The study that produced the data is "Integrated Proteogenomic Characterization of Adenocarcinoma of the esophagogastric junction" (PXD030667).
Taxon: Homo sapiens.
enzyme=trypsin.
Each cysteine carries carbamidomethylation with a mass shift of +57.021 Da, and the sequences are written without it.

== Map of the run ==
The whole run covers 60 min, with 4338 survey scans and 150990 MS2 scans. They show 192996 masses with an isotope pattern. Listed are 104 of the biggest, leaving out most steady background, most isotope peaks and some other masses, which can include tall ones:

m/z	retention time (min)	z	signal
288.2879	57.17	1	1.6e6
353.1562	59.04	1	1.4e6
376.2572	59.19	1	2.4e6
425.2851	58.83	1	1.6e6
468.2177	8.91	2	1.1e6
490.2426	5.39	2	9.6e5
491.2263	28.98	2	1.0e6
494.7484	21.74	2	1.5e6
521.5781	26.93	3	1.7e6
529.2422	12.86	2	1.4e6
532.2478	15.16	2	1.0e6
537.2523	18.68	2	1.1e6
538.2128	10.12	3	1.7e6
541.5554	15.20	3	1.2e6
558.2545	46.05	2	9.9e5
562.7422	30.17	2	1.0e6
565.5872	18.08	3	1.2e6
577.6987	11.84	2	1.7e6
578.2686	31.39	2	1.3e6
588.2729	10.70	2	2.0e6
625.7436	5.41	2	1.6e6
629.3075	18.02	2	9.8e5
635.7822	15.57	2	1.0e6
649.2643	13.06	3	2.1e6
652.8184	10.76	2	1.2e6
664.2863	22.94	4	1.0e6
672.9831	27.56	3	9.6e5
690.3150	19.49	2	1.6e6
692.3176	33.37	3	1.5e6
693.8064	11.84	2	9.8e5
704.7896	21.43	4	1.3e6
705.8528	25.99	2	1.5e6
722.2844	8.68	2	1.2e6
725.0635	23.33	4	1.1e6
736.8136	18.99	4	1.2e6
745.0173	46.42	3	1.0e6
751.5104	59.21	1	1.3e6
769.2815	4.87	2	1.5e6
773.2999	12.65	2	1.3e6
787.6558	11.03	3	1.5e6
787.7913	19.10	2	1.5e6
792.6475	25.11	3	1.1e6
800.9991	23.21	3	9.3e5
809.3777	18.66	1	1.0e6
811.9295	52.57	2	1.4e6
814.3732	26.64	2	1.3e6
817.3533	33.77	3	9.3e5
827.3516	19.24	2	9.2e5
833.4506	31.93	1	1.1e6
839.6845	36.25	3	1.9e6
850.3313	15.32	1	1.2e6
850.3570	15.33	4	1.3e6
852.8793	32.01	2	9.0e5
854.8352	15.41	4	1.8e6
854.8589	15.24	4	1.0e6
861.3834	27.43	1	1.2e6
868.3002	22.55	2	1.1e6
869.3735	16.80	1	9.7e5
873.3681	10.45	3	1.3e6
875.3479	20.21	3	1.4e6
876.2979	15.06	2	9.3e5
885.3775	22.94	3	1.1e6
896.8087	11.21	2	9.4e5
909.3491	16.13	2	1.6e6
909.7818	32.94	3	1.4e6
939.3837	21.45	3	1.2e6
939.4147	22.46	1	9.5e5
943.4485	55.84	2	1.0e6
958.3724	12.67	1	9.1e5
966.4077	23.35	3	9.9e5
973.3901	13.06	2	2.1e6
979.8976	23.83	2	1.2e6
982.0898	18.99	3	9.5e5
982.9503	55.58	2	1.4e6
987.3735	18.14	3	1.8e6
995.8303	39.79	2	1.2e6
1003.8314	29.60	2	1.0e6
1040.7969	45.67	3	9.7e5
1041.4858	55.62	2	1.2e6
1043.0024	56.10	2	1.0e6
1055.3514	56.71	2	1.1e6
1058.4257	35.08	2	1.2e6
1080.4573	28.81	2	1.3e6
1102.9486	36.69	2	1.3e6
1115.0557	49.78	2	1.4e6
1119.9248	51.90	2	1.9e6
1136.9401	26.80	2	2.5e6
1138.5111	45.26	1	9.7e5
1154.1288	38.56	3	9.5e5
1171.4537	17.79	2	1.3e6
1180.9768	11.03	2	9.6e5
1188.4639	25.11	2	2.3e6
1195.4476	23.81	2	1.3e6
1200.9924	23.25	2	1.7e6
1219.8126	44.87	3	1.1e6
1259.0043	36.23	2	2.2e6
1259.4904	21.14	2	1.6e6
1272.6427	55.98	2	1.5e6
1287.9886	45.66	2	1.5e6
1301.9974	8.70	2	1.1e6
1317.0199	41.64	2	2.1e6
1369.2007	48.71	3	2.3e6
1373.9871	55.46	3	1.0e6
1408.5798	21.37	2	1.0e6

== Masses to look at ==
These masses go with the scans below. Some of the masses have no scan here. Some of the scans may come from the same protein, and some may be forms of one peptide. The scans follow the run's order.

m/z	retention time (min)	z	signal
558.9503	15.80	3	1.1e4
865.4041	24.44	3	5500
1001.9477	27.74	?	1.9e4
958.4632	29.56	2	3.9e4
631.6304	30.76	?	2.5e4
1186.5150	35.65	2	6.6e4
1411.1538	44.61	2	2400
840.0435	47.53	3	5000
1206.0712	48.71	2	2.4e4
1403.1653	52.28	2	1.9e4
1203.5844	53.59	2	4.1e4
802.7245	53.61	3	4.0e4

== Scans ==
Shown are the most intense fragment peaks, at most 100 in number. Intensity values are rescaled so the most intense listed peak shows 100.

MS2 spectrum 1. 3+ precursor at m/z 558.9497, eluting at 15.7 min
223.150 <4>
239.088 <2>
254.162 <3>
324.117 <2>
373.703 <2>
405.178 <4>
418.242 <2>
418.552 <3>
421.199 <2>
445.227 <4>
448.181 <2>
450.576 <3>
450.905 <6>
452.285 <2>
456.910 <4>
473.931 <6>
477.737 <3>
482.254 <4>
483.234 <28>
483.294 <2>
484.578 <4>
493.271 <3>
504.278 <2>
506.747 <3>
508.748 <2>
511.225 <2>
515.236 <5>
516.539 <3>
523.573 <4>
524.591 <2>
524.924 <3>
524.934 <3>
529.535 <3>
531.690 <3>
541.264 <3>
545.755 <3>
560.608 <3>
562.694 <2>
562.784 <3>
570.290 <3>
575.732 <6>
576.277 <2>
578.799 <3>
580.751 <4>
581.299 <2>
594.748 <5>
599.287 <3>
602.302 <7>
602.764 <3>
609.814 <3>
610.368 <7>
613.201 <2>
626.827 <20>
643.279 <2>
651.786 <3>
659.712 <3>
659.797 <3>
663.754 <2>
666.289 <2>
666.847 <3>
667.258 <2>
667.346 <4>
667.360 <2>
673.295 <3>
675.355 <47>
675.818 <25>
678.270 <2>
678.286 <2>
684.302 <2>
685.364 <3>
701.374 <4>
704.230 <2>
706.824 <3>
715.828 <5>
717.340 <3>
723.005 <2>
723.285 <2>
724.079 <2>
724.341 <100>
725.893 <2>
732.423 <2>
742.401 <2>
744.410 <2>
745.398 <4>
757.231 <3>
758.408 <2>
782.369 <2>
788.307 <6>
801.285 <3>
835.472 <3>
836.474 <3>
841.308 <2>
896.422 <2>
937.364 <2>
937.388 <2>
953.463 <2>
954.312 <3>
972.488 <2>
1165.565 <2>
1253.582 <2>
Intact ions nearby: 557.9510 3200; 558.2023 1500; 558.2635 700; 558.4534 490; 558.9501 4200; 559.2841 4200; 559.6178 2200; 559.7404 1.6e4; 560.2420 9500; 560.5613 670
Assigned peaks: {"y5": 610.368, "y7": 835.472, "y7++": 418.242, "y11": 1253.582, "y12++": 675.818, "y13++": 724.341, "y13+++": 483.234, "y12-H3PO4++": 626.827, "y13-H3PO4++": 675.355, "y13-NH3++": 715.828, "b8-H3PO4": 742.401, "y7 M+1": 836.474}
Rank 1: VKPPGGHS[Phospho]PQVNHLK, probable
Source protein: Zinc finger protein 592 (ZNF592, Q92610)

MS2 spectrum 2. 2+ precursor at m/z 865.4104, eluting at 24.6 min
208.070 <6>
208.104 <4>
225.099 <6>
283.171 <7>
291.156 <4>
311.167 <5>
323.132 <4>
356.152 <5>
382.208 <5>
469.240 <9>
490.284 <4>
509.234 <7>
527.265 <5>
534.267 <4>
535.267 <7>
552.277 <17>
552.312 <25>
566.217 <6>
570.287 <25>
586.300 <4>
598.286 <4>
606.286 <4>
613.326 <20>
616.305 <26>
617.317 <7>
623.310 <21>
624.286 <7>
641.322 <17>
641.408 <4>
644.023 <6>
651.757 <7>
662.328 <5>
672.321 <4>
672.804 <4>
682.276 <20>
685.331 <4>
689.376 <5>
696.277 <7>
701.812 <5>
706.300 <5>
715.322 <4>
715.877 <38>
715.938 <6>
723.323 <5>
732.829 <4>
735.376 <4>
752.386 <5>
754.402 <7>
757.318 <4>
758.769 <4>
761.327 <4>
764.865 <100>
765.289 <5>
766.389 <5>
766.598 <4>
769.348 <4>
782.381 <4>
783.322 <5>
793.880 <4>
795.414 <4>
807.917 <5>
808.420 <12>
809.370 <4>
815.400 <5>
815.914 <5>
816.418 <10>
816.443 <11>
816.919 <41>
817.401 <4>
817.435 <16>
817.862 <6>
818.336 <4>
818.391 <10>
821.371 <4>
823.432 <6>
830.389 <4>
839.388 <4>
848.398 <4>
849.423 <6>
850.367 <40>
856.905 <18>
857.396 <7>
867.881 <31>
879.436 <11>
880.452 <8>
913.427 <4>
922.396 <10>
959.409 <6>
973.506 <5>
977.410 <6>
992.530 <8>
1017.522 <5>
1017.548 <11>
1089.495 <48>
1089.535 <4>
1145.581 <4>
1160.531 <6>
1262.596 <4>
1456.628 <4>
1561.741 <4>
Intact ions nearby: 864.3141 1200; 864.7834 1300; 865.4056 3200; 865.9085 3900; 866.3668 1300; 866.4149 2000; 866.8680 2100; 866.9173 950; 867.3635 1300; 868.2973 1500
Assigned peaks: {"y6": 682.276, "y8": 850.367, "y11": 1089.495, "y12": 1160.531, "b4": 382.208, "b5": 469.240, "b6": 570.287, "b7": 641.322, "b10": 880.452, "b13": 1145.581, "y8-H3PO4": 752.386, "y9-H3PO4": 823.432, "y15-NH3++": 723.323, "y17-NH3++": 821.371, "b6-H2O": 552.277, "b7-H2O": 623.310, "a7": 613.326, "p-H3PO4++": 816.418, "p-NH3++": 856.905}
Rank 1: APVNSTAPAAPAPSSS[Phospho]PK, likely; or APVNSTAPAAPAPSS[Phospho]SPK, unlikely; or APVNSTAPAAPAPS[Phospho]SSPK, unlikely
Source protein: Zinc finger protein 592 (ZNF592, Q92610)

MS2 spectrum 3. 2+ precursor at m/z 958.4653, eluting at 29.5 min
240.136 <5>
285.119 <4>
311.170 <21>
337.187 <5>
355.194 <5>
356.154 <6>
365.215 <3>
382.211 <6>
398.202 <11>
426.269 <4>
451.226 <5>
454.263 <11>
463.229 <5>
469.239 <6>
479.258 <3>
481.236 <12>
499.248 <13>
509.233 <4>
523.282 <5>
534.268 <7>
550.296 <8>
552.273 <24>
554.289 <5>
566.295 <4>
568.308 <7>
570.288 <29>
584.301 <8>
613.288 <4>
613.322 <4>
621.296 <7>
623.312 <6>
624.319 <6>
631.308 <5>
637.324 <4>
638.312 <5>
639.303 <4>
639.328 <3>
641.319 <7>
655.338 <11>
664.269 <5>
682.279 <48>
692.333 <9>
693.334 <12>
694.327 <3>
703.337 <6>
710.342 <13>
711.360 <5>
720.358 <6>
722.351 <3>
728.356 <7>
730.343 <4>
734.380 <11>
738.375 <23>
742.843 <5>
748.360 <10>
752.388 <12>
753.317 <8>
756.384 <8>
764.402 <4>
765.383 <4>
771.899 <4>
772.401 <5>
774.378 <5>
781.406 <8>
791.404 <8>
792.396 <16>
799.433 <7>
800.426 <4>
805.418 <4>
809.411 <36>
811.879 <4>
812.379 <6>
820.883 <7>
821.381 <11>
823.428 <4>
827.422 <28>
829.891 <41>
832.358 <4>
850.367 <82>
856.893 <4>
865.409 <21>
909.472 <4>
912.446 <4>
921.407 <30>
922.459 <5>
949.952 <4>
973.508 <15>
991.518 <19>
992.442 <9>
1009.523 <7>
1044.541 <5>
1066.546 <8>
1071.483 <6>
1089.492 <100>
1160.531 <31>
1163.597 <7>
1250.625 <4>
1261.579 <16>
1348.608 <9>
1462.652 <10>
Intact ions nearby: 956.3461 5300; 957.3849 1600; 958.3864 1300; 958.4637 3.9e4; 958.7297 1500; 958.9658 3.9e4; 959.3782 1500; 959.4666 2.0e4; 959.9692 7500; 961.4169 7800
Assigned peaks: {"y6": 682.279, "y7": 753.317, "y8": 850.367, "y9": 921.407, "y10": 992.442, "y11": 1089.492, "y12": 1160.531, "y13": 1261.579, "y14": 1348.608, "y15": 1462.652, "y17++": 829.891, "y18++": 865.409, "b4": 355.194, "b5": 454.263, "b6": 568.308, "b7": 655.338, "b8": 756.384, "b9": 827.422, "b12": 1066.546, "b13": 1163.597, "y6-H3PO4": 584.301, "y6-H2O": 664.269, "y8-H3PO4": 752.388, "y8-H2O": 832.358, "y9-H3PO4": 823.428, "y11-H3PO4": 991.518, "y11-H2O": 1071.483, "y14-H3PO4": 1250.625, "y17-H2O++": 820.883, "y17-NH3++": 821.381, "y18-NH3++": 856.893, "b3-H2O": 240.136, "b4-H2O": 337.187, "b6-H2O": 550.296, "b7-H2O": 637.324, "b7-NH3": 638.312, "b8-H2O": 738.375, "b9-H2O": 809.411, "a5": 426.269, "a9": 799.433, "p-H3PO4++": 909.472, "p-NH3++": 949.952, "PVN internal": 311.170, "PVNS internal": 398.202, "PVNST internal": 499.248, "PVNSTA internal": 570.288}
Rank 1: VSAPVNSTAPAAPAPSSS[Phospho]PK, likely; or VSAPVNSTAPAAPAPSS[Phospho]SPK, unlikely
Source protein: Zinc finger protein 592 (ZNF592, Q92610)

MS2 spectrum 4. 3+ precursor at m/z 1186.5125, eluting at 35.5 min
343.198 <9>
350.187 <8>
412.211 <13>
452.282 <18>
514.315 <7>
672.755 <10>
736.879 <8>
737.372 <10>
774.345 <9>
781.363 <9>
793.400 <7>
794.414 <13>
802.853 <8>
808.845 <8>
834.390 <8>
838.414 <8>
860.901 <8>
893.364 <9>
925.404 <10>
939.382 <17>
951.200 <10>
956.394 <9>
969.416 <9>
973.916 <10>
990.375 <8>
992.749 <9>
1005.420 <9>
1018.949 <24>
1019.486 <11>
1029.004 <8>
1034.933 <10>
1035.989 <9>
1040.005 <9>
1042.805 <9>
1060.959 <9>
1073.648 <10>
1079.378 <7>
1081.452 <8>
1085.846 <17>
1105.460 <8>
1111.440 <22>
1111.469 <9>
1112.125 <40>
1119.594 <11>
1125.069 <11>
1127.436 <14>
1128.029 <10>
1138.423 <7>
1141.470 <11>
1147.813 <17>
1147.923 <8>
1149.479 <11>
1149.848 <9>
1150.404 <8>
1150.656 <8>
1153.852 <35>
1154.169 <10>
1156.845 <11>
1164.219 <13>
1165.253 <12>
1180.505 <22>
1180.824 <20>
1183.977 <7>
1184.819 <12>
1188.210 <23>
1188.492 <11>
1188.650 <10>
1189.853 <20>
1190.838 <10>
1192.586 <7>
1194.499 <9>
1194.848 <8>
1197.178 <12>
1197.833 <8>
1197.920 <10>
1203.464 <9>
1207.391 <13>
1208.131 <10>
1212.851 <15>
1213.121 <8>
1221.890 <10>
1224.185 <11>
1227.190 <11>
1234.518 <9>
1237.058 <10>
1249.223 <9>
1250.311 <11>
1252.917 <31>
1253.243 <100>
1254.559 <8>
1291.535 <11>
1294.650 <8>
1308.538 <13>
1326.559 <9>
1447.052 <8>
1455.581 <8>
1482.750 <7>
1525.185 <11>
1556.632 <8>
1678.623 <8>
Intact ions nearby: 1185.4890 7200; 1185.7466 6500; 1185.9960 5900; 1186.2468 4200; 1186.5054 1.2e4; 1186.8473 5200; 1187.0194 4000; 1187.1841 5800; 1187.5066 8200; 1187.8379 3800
Assigned peaks: {"y3": 343.198, "b5": 452.282, "b8": 793.400, "b20++": 1018.949, "y4-H3PO4": 412.211, "p-H3PO4+++": 1153.852, "p-H2O+++": 1180.505, "p-NH3+++": 1180.824}
Rank 1: LLGPAPEDDGGHNDHSQPQASQDQDSHTLS[Phospho]PQV, possible; or LLGPAPEDDGGHNDHSQPQASQDQDS[Phospho]HTLSPQV, unlikely
Source protein: Zinc finger protein 592 (ZNF592, Q92610), if the peptide is right

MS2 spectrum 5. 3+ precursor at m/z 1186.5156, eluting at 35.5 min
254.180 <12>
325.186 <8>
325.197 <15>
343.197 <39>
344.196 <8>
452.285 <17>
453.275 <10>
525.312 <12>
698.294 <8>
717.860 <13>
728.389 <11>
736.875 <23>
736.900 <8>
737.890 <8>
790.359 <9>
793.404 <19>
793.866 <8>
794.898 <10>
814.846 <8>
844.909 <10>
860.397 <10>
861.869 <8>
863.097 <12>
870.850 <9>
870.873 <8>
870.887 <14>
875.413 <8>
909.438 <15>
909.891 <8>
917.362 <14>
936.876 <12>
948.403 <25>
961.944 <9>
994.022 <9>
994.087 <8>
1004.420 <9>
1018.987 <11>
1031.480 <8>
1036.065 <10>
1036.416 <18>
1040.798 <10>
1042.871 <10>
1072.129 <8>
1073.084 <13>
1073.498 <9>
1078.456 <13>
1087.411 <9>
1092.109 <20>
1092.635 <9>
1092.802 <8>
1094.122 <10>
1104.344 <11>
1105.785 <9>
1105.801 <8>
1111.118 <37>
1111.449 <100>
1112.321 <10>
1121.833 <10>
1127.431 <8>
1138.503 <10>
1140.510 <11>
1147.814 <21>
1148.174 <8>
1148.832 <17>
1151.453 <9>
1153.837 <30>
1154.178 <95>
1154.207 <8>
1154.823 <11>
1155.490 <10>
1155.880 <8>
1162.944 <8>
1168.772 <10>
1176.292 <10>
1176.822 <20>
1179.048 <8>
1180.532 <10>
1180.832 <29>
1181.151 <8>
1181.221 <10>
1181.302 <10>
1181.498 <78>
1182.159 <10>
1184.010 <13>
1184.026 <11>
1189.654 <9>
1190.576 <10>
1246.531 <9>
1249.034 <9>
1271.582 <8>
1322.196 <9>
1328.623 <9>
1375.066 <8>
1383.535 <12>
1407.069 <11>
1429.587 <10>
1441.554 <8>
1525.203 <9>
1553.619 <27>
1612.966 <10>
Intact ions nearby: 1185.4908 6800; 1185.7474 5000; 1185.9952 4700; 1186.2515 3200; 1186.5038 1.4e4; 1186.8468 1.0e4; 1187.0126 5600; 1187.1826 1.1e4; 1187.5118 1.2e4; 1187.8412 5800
Assigned peaks: {"y3": 343.197, "y8": 948.403, "y28++": 1553.619, "y30+++": 1092.109, "y31+++": 1111.118, "b5": 452.285, "b8": 793.404, "b17++": 870.887, "b23++": 1184.010, "y3-H2O": 325.186, "y16-H3PO4++": 860.397, "b17-H2O++": 861.869, "p-H3PO4+++": 1153.837, "p-NH3+++": 1180.832, "y31+++ M+1": 1111.449, "p-H3PO4+++ M+1": 1154.178}
Rank 1: LLGPAPEDDGGHNDHSQPQASQDQDSHTLS[Phospho]PQV, possible; or LLGPAPEDDGGHNDHSQPQASQDQDS[Phospho]HTLSPQV, unlikely; or LLGPAPEDDGGHNDHSQPQASQDQDSHT[Phospho]LSPQV, unlikely
Source protein: Zinc finger protein 592 (ZNF592, Q92610), if the peptide is right

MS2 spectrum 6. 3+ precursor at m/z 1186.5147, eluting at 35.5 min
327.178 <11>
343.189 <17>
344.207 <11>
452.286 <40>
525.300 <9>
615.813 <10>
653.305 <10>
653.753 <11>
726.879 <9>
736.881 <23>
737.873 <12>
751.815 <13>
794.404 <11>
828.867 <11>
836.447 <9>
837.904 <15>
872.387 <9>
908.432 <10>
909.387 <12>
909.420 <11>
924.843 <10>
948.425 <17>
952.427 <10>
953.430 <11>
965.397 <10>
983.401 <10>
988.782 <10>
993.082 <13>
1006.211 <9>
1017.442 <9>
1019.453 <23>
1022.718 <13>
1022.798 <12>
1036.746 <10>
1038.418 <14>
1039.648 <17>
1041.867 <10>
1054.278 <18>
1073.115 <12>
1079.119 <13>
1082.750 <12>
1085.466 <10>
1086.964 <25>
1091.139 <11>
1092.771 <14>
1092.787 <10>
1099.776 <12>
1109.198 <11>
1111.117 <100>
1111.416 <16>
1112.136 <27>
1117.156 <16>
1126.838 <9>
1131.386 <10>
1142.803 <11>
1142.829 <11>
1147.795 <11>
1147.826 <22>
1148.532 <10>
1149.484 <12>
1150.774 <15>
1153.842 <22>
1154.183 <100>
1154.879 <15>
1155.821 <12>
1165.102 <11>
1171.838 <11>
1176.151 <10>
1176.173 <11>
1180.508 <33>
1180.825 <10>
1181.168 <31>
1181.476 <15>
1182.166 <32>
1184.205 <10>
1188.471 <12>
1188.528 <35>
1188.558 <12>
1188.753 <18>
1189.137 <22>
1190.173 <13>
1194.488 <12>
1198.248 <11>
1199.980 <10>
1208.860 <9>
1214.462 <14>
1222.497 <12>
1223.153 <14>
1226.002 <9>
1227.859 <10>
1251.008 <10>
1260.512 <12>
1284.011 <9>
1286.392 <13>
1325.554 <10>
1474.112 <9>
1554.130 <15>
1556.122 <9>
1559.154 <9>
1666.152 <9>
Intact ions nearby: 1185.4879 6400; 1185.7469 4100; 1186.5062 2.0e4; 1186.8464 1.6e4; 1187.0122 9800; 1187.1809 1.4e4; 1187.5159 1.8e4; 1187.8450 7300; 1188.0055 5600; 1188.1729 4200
Assigned peaks: {"y8": 948.425, "y16++": 909.387, "y19++": 1085.466, "y21++": 1199.980, "y24++": 1325.554, "y31++": 1666.152, "y31+++": 1111.117, "b5": 452.286, "b9": 908.432, "y5-H3PO4": 525.300, "b30-H3PO4++": 1559.154, "p-H3PO4+++": 1153.842, "p-H2O+++": 1180.508, "p-NH3+++": 1180.825, "p-NH3+++ M+1": 1181.168}
Rank 1: LLGPAPEDDGGHNDHSQPQASQDQDSHTLS[Phospho]PQV, likely; or LLGPAPEDDGGHNDHSQPQASQDQDS[Phospho]HTLSPQV, unlikely; or LLGPAPEDDGGHNDHSQPQASQDQDSHT[Phospho]LSPQV, unlikely
Source protein: Zinc finger protein 592 (ZNF592, Q92610)

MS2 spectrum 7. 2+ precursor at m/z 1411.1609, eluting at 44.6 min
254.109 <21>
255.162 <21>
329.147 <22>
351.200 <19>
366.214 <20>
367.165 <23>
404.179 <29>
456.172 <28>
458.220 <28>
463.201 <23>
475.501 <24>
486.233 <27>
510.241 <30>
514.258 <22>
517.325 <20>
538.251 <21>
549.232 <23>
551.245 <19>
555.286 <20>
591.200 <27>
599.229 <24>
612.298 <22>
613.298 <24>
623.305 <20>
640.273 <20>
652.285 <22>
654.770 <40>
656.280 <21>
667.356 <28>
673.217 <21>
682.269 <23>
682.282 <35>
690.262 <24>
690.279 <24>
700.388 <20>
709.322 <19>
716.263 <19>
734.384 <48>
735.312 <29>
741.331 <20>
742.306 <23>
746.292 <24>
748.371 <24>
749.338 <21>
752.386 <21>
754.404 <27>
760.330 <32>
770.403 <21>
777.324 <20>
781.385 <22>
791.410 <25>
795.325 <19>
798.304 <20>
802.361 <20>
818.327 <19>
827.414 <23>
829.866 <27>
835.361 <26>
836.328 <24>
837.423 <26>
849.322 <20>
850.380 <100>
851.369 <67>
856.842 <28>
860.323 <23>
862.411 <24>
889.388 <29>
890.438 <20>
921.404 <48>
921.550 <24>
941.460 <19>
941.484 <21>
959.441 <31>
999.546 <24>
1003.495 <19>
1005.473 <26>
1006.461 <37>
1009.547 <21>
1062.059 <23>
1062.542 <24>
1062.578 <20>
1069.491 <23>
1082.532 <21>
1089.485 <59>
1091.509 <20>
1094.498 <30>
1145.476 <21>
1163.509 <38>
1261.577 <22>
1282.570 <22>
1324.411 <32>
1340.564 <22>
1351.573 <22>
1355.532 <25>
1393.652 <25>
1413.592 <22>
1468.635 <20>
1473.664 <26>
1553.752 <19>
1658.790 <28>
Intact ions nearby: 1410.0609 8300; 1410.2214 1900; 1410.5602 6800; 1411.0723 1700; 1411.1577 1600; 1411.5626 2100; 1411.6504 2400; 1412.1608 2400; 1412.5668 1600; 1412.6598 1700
Assigned peaks: {"y6": 682.282, "y8": 850.380, "y9": 921.404, "y11": 1089.485, "y13": 1261.577, "y17": 1658.790, "b6": 612.298, "b9": 1005.473, "y7-H2O": 735.312, "y8-H3PO4": 752.386, "y12-H3PO4": 1062.542, "b4-H2O": 351.200, "b7-H2O": 741.331, "b7-NH3": 742.306, "b8-NH3": 889.388}
Rank 1: PISADQM[Oxidation]FVSAPVNSTAPAAPAPSSS[Phospho]PK, possible; or PISADQM[Oxidation]FVSAPVNSTAPAAPAPSS[Phospho]SPK, unlikely
Source protein: Zinc finger protein 592 (ZNF592, Q92610), if the peptide is right

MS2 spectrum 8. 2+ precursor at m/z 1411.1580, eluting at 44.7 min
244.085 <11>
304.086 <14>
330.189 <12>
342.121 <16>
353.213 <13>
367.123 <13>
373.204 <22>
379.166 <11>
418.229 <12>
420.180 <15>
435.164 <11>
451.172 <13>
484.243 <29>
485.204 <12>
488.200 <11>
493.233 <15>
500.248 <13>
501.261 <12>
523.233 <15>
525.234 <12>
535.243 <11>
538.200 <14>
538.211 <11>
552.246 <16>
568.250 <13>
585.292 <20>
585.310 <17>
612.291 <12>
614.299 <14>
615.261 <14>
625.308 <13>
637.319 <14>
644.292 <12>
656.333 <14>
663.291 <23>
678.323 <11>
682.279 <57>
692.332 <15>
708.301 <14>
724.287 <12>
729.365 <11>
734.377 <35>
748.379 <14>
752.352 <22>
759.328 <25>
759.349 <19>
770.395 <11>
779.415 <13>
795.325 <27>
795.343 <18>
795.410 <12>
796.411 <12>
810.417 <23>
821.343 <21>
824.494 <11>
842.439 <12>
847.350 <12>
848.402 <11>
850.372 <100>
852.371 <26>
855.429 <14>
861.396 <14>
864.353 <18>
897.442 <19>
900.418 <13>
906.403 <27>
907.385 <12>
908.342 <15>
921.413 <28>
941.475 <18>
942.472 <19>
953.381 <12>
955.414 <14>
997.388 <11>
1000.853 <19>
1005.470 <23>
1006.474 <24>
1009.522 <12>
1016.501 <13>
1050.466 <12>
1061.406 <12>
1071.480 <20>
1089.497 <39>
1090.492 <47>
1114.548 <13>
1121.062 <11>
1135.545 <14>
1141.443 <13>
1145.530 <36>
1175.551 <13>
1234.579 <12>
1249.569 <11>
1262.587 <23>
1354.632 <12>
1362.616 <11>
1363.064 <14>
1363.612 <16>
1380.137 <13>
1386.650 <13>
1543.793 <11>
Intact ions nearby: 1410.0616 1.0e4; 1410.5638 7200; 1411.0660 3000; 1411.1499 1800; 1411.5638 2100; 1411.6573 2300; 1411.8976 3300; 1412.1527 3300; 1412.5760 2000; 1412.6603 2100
Assigned peaks: {"y4": 418.229, "y6": 682.279, "y8": 850.372, "y9": 921.413, "y11": 1089.497, "y25++": 1262.587, "y27++": 1362.616, "b5": 484.243, "b6": 612.291, "b7": 759.328, "b8": 906.403, "b9": 1005.470, "y11-H2O": 1071.480, "y19-NH3++": 900.418, "b9-CH4SO": 941.475, "b11-H2O": 1145.530, "DQM[Oxidation]F internal": 538.200, "b9-CH4SO M+1": 942.472, "b9 M+1": 1006.474, "y11 M+1": 1090.492}
Rank 1: PISADQM[Oxidation]FVSAPVNSTAPAAPAPS[Phospho]SSPK, possible; or PISADQM[Oxidation]FVSAPVNSTAPAAPAPSSS[Phospho]PK, unlikely; or PISADQM[Oxidation]FVSAPVNSTAPAAPAPSS[Phospho]SPK, unlikely
Source protein: Zinc finger protein 592 (ZNF592, Q92610)

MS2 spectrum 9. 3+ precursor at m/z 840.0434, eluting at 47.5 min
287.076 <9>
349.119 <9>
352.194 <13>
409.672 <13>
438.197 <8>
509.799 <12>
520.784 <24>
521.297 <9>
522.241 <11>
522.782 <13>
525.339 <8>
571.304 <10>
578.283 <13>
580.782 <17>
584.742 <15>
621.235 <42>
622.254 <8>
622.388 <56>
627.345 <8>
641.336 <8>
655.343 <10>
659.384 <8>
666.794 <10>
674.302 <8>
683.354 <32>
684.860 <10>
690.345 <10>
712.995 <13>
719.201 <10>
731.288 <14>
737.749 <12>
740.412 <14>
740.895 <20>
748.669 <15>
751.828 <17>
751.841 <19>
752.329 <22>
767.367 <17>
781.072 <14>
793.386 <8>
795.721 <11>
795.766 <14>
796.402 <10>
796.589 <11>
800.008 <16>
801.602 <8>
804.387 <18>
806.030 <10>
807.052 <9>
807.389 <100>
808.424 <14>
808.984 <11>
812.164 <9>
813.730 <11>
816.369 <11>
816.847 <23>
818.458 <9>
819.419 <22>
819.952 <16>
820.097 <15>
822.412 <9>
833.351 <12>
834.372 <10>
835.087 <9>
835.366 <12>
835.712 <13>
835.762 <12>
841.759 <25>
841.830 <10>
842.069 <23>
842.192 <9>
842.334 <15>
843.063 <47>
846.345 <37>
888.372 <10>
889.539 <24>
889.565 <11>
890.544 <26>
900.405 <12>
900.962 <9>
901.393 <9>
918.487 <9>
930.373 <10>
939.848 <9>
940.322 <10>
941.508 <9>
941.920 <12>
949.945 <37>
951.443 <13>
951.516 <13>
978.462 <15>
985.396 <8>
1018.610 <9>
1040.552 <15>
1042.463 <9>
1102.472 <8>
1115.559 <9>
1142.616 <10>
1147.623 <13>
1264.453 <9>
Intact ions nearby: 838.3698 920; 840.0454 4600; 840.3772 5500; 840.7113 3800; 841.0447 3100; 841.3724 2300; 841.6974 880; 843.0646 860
Assigned peaks: {"p-NH3+++": 834.372}
Rank 1: YFLQGMGYM[Oxidation]ASSCMTRLSRSR, unlikely

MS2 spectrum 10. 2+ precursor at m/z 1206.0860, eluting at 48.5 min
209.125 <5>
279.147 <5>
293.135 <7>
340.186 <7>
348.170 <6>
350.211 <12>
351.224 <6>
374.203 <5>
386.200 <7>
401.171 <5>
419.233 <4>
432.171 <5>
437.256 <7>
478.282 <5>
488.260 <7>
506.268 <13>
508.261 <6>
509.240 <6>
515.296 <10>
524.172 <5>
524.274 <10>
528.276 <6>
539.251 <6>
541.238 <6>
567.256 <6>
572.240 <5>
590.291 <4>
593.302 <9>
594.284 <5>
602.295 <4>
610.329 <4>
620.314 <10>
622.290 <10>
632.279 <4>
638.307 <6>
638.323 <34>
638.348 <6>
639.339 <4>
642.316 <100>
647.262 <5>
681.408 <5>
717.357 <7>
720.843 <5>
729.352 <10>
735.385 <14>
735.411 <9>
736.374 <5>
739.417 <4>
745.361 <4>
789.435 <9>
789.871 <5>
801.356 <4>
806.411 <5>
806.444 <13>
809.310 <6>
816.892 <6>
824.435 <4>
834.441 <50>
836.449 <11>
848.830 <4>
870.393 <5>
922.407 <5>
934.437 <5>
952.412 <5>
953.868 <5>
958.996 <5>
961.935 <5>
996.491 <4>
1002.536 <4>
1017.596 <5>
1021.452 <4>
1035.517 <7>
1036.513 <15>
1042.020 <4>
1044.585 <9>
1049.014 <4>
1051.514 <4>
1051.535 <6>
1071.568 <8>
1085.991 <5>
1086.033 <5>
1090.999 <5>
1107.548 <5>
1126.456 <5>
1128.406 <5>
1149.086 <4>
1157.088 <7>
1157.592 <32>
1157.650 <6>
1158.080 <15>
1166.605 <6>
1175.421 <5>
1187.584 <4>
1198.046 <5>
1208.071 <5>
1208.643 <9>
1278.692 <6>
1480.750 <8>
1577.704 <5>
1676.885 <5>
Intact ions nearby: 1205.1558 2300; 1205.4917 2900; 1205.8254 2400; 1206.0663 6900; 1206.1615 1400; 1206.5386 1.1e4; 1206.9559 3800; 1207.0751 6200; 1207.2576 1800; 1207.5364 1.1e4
Assigned peaks: {"y6": 642.316, "y7": 809.310, "y8": 922.407, "y14": 1577.704, "b4": 437.256, "b5": 524.274, "b6": 638.323, "b7": 735.385, "b8": 834.441, "b10": 1044.585, "b12": 1278.692, "y8-H3PO4": 824.435, "y10-H3PO4": 1035.517, "y20-H2O++": 1090.999, "y21-H3PO4++": 1107.548, "b4-H2O": 419.233, "b5-H2O": 506.268, "b6-H2O": 620.314, "b7-H2O": 717.357, "b14-H2O++": 736.374, "b16-H3PO4++": 836.449, "a6": 610.329, "a8": 806.444, "p-H3PO4++": 1157.088, "PLY internal": 374.203}
Rank 1: VLHSSNPVPLYAPNLS[Phospho]PPADSR, probable
Source protein: Zinc finger protein 592 (ZNF592, Q92610)

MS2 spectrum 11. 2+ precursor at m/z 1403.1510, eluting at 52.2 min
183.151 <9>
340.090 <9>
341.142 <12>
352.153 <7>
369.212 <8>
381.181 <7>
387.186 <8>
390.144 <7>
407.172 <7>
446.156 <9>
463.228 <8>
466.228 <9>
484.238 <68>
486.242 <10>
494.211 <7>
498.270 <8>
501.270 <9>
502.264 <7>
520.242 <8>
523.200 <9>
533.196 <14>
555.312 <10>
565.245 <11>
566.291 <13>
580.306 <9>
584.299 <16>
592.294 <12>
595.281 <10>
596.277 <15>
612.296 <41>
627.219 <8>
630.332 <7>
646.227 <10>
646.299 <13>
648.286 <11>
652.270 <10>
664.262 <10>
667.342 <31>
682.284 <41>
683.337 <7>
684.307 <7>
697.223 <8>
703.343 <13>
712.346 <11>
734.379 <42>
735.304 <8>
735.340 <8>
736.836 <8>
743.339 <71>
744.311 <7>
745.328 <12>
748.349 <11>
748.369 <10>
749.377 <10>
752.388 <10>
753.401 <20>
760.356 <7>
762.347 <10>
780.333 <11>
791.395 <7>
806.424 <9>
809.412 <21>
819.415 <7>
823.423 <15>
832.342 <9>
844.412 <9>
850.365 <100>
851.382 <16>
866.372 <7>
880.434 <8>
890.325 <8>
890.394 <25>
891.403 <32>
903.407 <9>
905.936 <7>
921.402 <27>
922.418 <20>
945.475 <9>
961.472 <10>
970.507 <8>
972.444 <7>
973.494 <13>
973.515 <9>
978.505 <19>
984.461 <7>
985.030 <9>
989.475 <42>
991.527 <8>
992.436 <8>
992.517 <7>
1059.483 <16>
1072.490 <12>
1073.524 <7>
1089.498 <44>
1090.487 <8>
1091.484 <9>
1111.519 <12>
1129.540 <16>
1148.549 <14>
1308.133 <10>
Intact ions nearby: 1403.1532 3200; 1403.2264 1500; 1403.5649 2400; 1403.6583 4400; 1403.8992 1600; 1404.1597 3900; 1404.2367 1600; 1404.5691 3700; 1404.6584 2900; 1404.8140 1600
Assigned peaks: {"y6": 682.284, "y8": 850.365, "y9": 921.402, "y10": 992.436, "y11": 1089.498, "b4": 369.212, "b5": 484.238, "b6": 612.296, "b7": 743.339, "b8": 890.394, "b9": 989.475, "y6-H3PO4": 584.299, "y6-H2O": 664.262, "y7-H2O": 735.304, "y8-H3PO4": 752.388, "y9-H3PO4": 823.423, "y9-H2O": 903.407, "y11-H3PO4": 991.527, "b5-H2O": 466.228, "b6-NH3": 595.281, "b9-NH3": 972.444, "b10-NH3": 1059.483, "b11-H2O": 1129.540, "a2": 183.151, "a9": 961.472, "ISAD internal": 387.186, "QMF internal": 407.172}
Rank 1: PISADQMFVSAPVNSTAPAAPAPSSS[Phospho]PK, likely; or PISADQMFVSAPVNSTAPAAPAPSS[Phospho]SPK, unlikely
Source protein: Zinc finger protein 592 (ZNF592, Q92610)

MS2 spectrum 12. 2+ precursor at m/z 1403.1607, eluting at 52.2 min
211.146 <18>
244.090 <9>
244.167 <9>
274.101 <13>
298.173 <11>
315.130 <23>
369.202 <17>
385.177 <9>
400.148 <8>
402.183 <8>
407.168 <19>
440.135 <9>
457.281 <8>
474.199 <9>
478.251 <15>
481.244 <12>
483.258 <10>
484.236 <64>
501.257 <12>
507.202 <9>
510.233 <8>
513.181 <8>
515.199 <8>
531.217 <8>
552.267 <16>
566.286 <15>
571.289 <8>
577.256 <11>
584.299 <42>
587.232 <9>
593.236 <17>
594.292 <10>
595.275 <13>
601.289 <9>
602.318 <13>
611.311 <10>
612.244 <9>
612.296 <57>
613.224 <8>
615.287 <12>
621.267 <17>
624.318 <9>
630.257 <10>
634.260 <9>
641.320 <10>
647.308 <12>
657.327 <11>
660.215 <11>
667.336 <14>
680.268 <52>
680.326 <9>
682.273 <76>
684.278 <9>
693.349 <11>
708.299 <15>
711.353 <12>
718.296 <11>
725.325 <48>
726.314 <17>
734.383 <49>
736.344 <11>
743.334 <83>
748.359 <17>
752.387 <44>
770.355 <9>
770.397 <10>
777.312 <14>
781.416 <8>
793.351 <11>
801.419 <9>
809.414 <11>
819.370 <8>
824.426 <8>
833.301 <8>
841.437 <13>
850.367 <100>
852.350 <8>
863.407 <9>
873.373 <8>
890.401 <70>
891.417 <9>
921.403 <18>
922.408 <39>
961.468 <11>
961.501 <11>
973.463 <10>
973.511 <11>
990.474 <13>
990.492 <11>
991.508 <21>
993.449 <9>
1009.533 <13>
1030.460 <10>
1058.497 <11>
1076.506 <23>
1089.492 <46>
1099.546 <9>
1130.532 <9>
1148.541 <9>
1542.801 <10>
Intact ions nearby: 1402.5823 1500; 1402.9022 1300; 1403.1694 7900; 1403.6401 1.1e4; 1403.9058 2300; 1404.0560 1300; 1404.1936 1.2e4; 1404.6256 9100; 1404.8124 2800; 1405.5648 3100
Assigned peaks: {"y2": 244.167, "y6": 682.273, "y8": 850.367, "y9": 921.403, "y11": 1089.492, "b2": 211.146, "b3": 298.173, "b5": 484.236, "b6": 612.296, "b7": 743.334, "b8": 890.401, "b10": 1076.506, "y6-H3PO4": 584.299, "y8-H3PO4": 752.387, "y11-H3PO4": 991.508, "b6-H2O": 594.292, "b6-NH3": 595.275, "b7-H2O": 725.325, "b7-NH3": 726.314, "b8-NH3": 873.373, "b10-H2O": 1058.497, "b11-NH3": 1130.532, "DQ internal": 244.090, "SAD internal": 274.101, "ADQ internal": 315.130}
Rank 1: PISADQMFVSAPVNSTAPAAPAPSSS[Phospho]PK, possible; or PISADQMFVSAPVNSTAPAAPAPSS[Phospho]SPK, unlikely; or PISADQMFVSAPVNSTAPAAPAPS[Phospho]SSPK, unlikely
Source protein: Zinc finger protein 592 (ZNF592, Q92610)

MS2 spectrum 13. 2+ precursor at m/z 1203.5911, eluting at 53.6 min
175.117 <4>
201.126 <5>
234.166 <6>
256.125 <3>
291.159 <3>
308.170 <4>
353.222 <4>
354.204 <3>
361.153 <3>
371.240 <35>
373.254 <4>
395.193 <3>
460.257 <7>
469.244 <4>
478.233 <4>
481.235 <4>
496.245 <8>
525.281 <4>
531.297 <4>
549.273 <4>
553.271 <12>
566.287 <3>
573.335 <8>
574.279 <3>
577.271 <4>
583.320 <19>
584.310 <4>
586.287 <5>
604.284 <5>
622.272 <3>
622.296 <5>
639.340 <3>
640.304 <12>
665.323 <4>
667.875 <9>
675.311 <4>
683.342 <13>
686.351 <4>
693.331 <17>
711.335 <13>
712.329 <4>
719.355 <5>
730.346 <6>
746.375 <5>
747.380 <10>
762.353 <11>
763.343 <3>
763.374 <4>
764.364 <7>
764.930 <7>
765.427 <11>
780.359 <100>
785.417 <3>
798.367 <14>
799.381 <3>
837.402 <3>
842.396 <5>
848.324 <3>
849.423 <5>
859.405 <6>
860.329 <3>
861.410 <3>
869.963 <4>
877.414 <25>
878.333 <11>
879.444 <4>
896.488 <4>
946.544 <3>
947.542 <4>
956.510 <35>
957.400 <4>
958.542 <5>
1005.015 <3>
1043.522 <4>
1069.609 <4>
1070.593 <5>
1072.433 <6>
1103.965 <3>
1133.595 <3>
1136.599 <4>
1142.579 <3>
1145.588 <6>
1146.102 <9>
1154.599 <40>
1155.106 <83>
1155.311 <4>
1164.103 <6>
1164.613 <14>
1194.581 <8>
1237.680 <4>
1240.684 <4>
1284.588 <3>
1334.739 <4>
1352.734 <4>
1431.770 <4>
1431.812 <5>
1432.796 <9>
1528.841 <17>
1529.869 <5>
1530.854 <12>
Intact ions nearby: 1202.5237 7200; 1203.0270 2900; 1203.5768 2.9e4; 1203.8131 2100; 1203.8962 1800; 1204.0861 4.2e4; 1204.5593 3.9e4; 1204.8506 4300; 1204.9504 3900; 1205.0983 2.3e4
Assigned peaks: {"y1": 175.117, "y3": 371.240, "y5": 583.320, "y6": 746.375, "y8": 956.510, "y9": 1069.609, "y11": 1237.680, "y12": 1334.739, "y12++": 667.875, "y13": 1431.812, "y14": 1528.841, "y14++": 764.930, "b3": 308.170, "b5": 496.245, "b6": 553.271, "b7": 640.304, "b8": 711.335, "b9": 878.333, "b11": 1072.433, "y4-NH3": 469.244, "y5-NH3": 566.287, "b5-H2O": 478.233, "b7-H2O": 622.296, "b8-H2O": 693.331, "b9-H3PO4": 780.359, "b9-H2O": 860.329, "b10-H3PO4": 877.414, "b10-H2O": 957.400, "a8": 683.342, "p-H3PO4++": 1154.599, "p-H2O++": 1194.581, "PPPPAL internal": 573.335, "PLYPD internal": 586.287, "y14++ M+1": 765.427, "p-H3PO4++ M+1": 1155.106}
Rank 1: HGLTSGSAS[Phospho]PPPPALPLYPDPVR, confident
Source protein: Zinc finger protein 592 (ZNF592, Q92610)

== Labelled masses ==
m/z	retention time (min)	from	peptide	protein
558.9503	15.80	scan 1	VKPPGGHS[Phospho]PQVNHLK	ZNF592
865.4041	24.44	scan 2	APVNSTAPAAPAPSSS[Phospho]PK (site uncertain)	ZNF592
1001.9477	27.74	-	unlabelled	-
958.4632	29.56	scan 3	VSAPVNSTAPAAPAPSSS[Phospho]PK (site uncertain)	ZNF592
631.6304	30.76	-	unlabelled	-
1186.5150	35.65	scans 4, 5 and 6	LLGPAPEDDGGHNDHSQPQASQDQDSHTLS[Phospho]PQV (site uncertain)	ZNF592
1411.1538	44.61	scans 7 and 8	PISADQM[Oxidation]FVSAPVNSTAPAAPAPS[Phospho]SSPK (site uncertain)	ZNF592
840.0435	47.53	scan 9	YFLQGMGYM[Oxidation]ASSCMTRLSRSR (only a guess)	-
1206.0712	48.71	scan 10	VLHSSNPVPLYAPNLS[Phospho]PPADSR	ZNF592
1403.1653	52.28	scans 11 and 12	PISADQMFVSAPVNSTAPAAPAPSSS[Phospho]PK (site uncertain)	ZNF592
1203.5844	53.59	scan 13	HGLTSGSAS[Phospho]PPPPALPLYPDPVR	ZNF592
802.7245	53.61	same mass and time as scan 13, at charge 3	HGLTSGSAS[Phospho]PPPPALPLYPDPVR	ZNF592

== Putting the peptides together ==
- Scans 1, 2, 3, 6, 8, 10, 11, 12 and 13: 7 peptides of Zinc finger protein 592 (ZNF592, Q92610). These scans cover residues 558-579, 655-705, 1082-1096 and 1235-1267 of its 1267 residues. Scans 4, 5 and 7 may belong here too.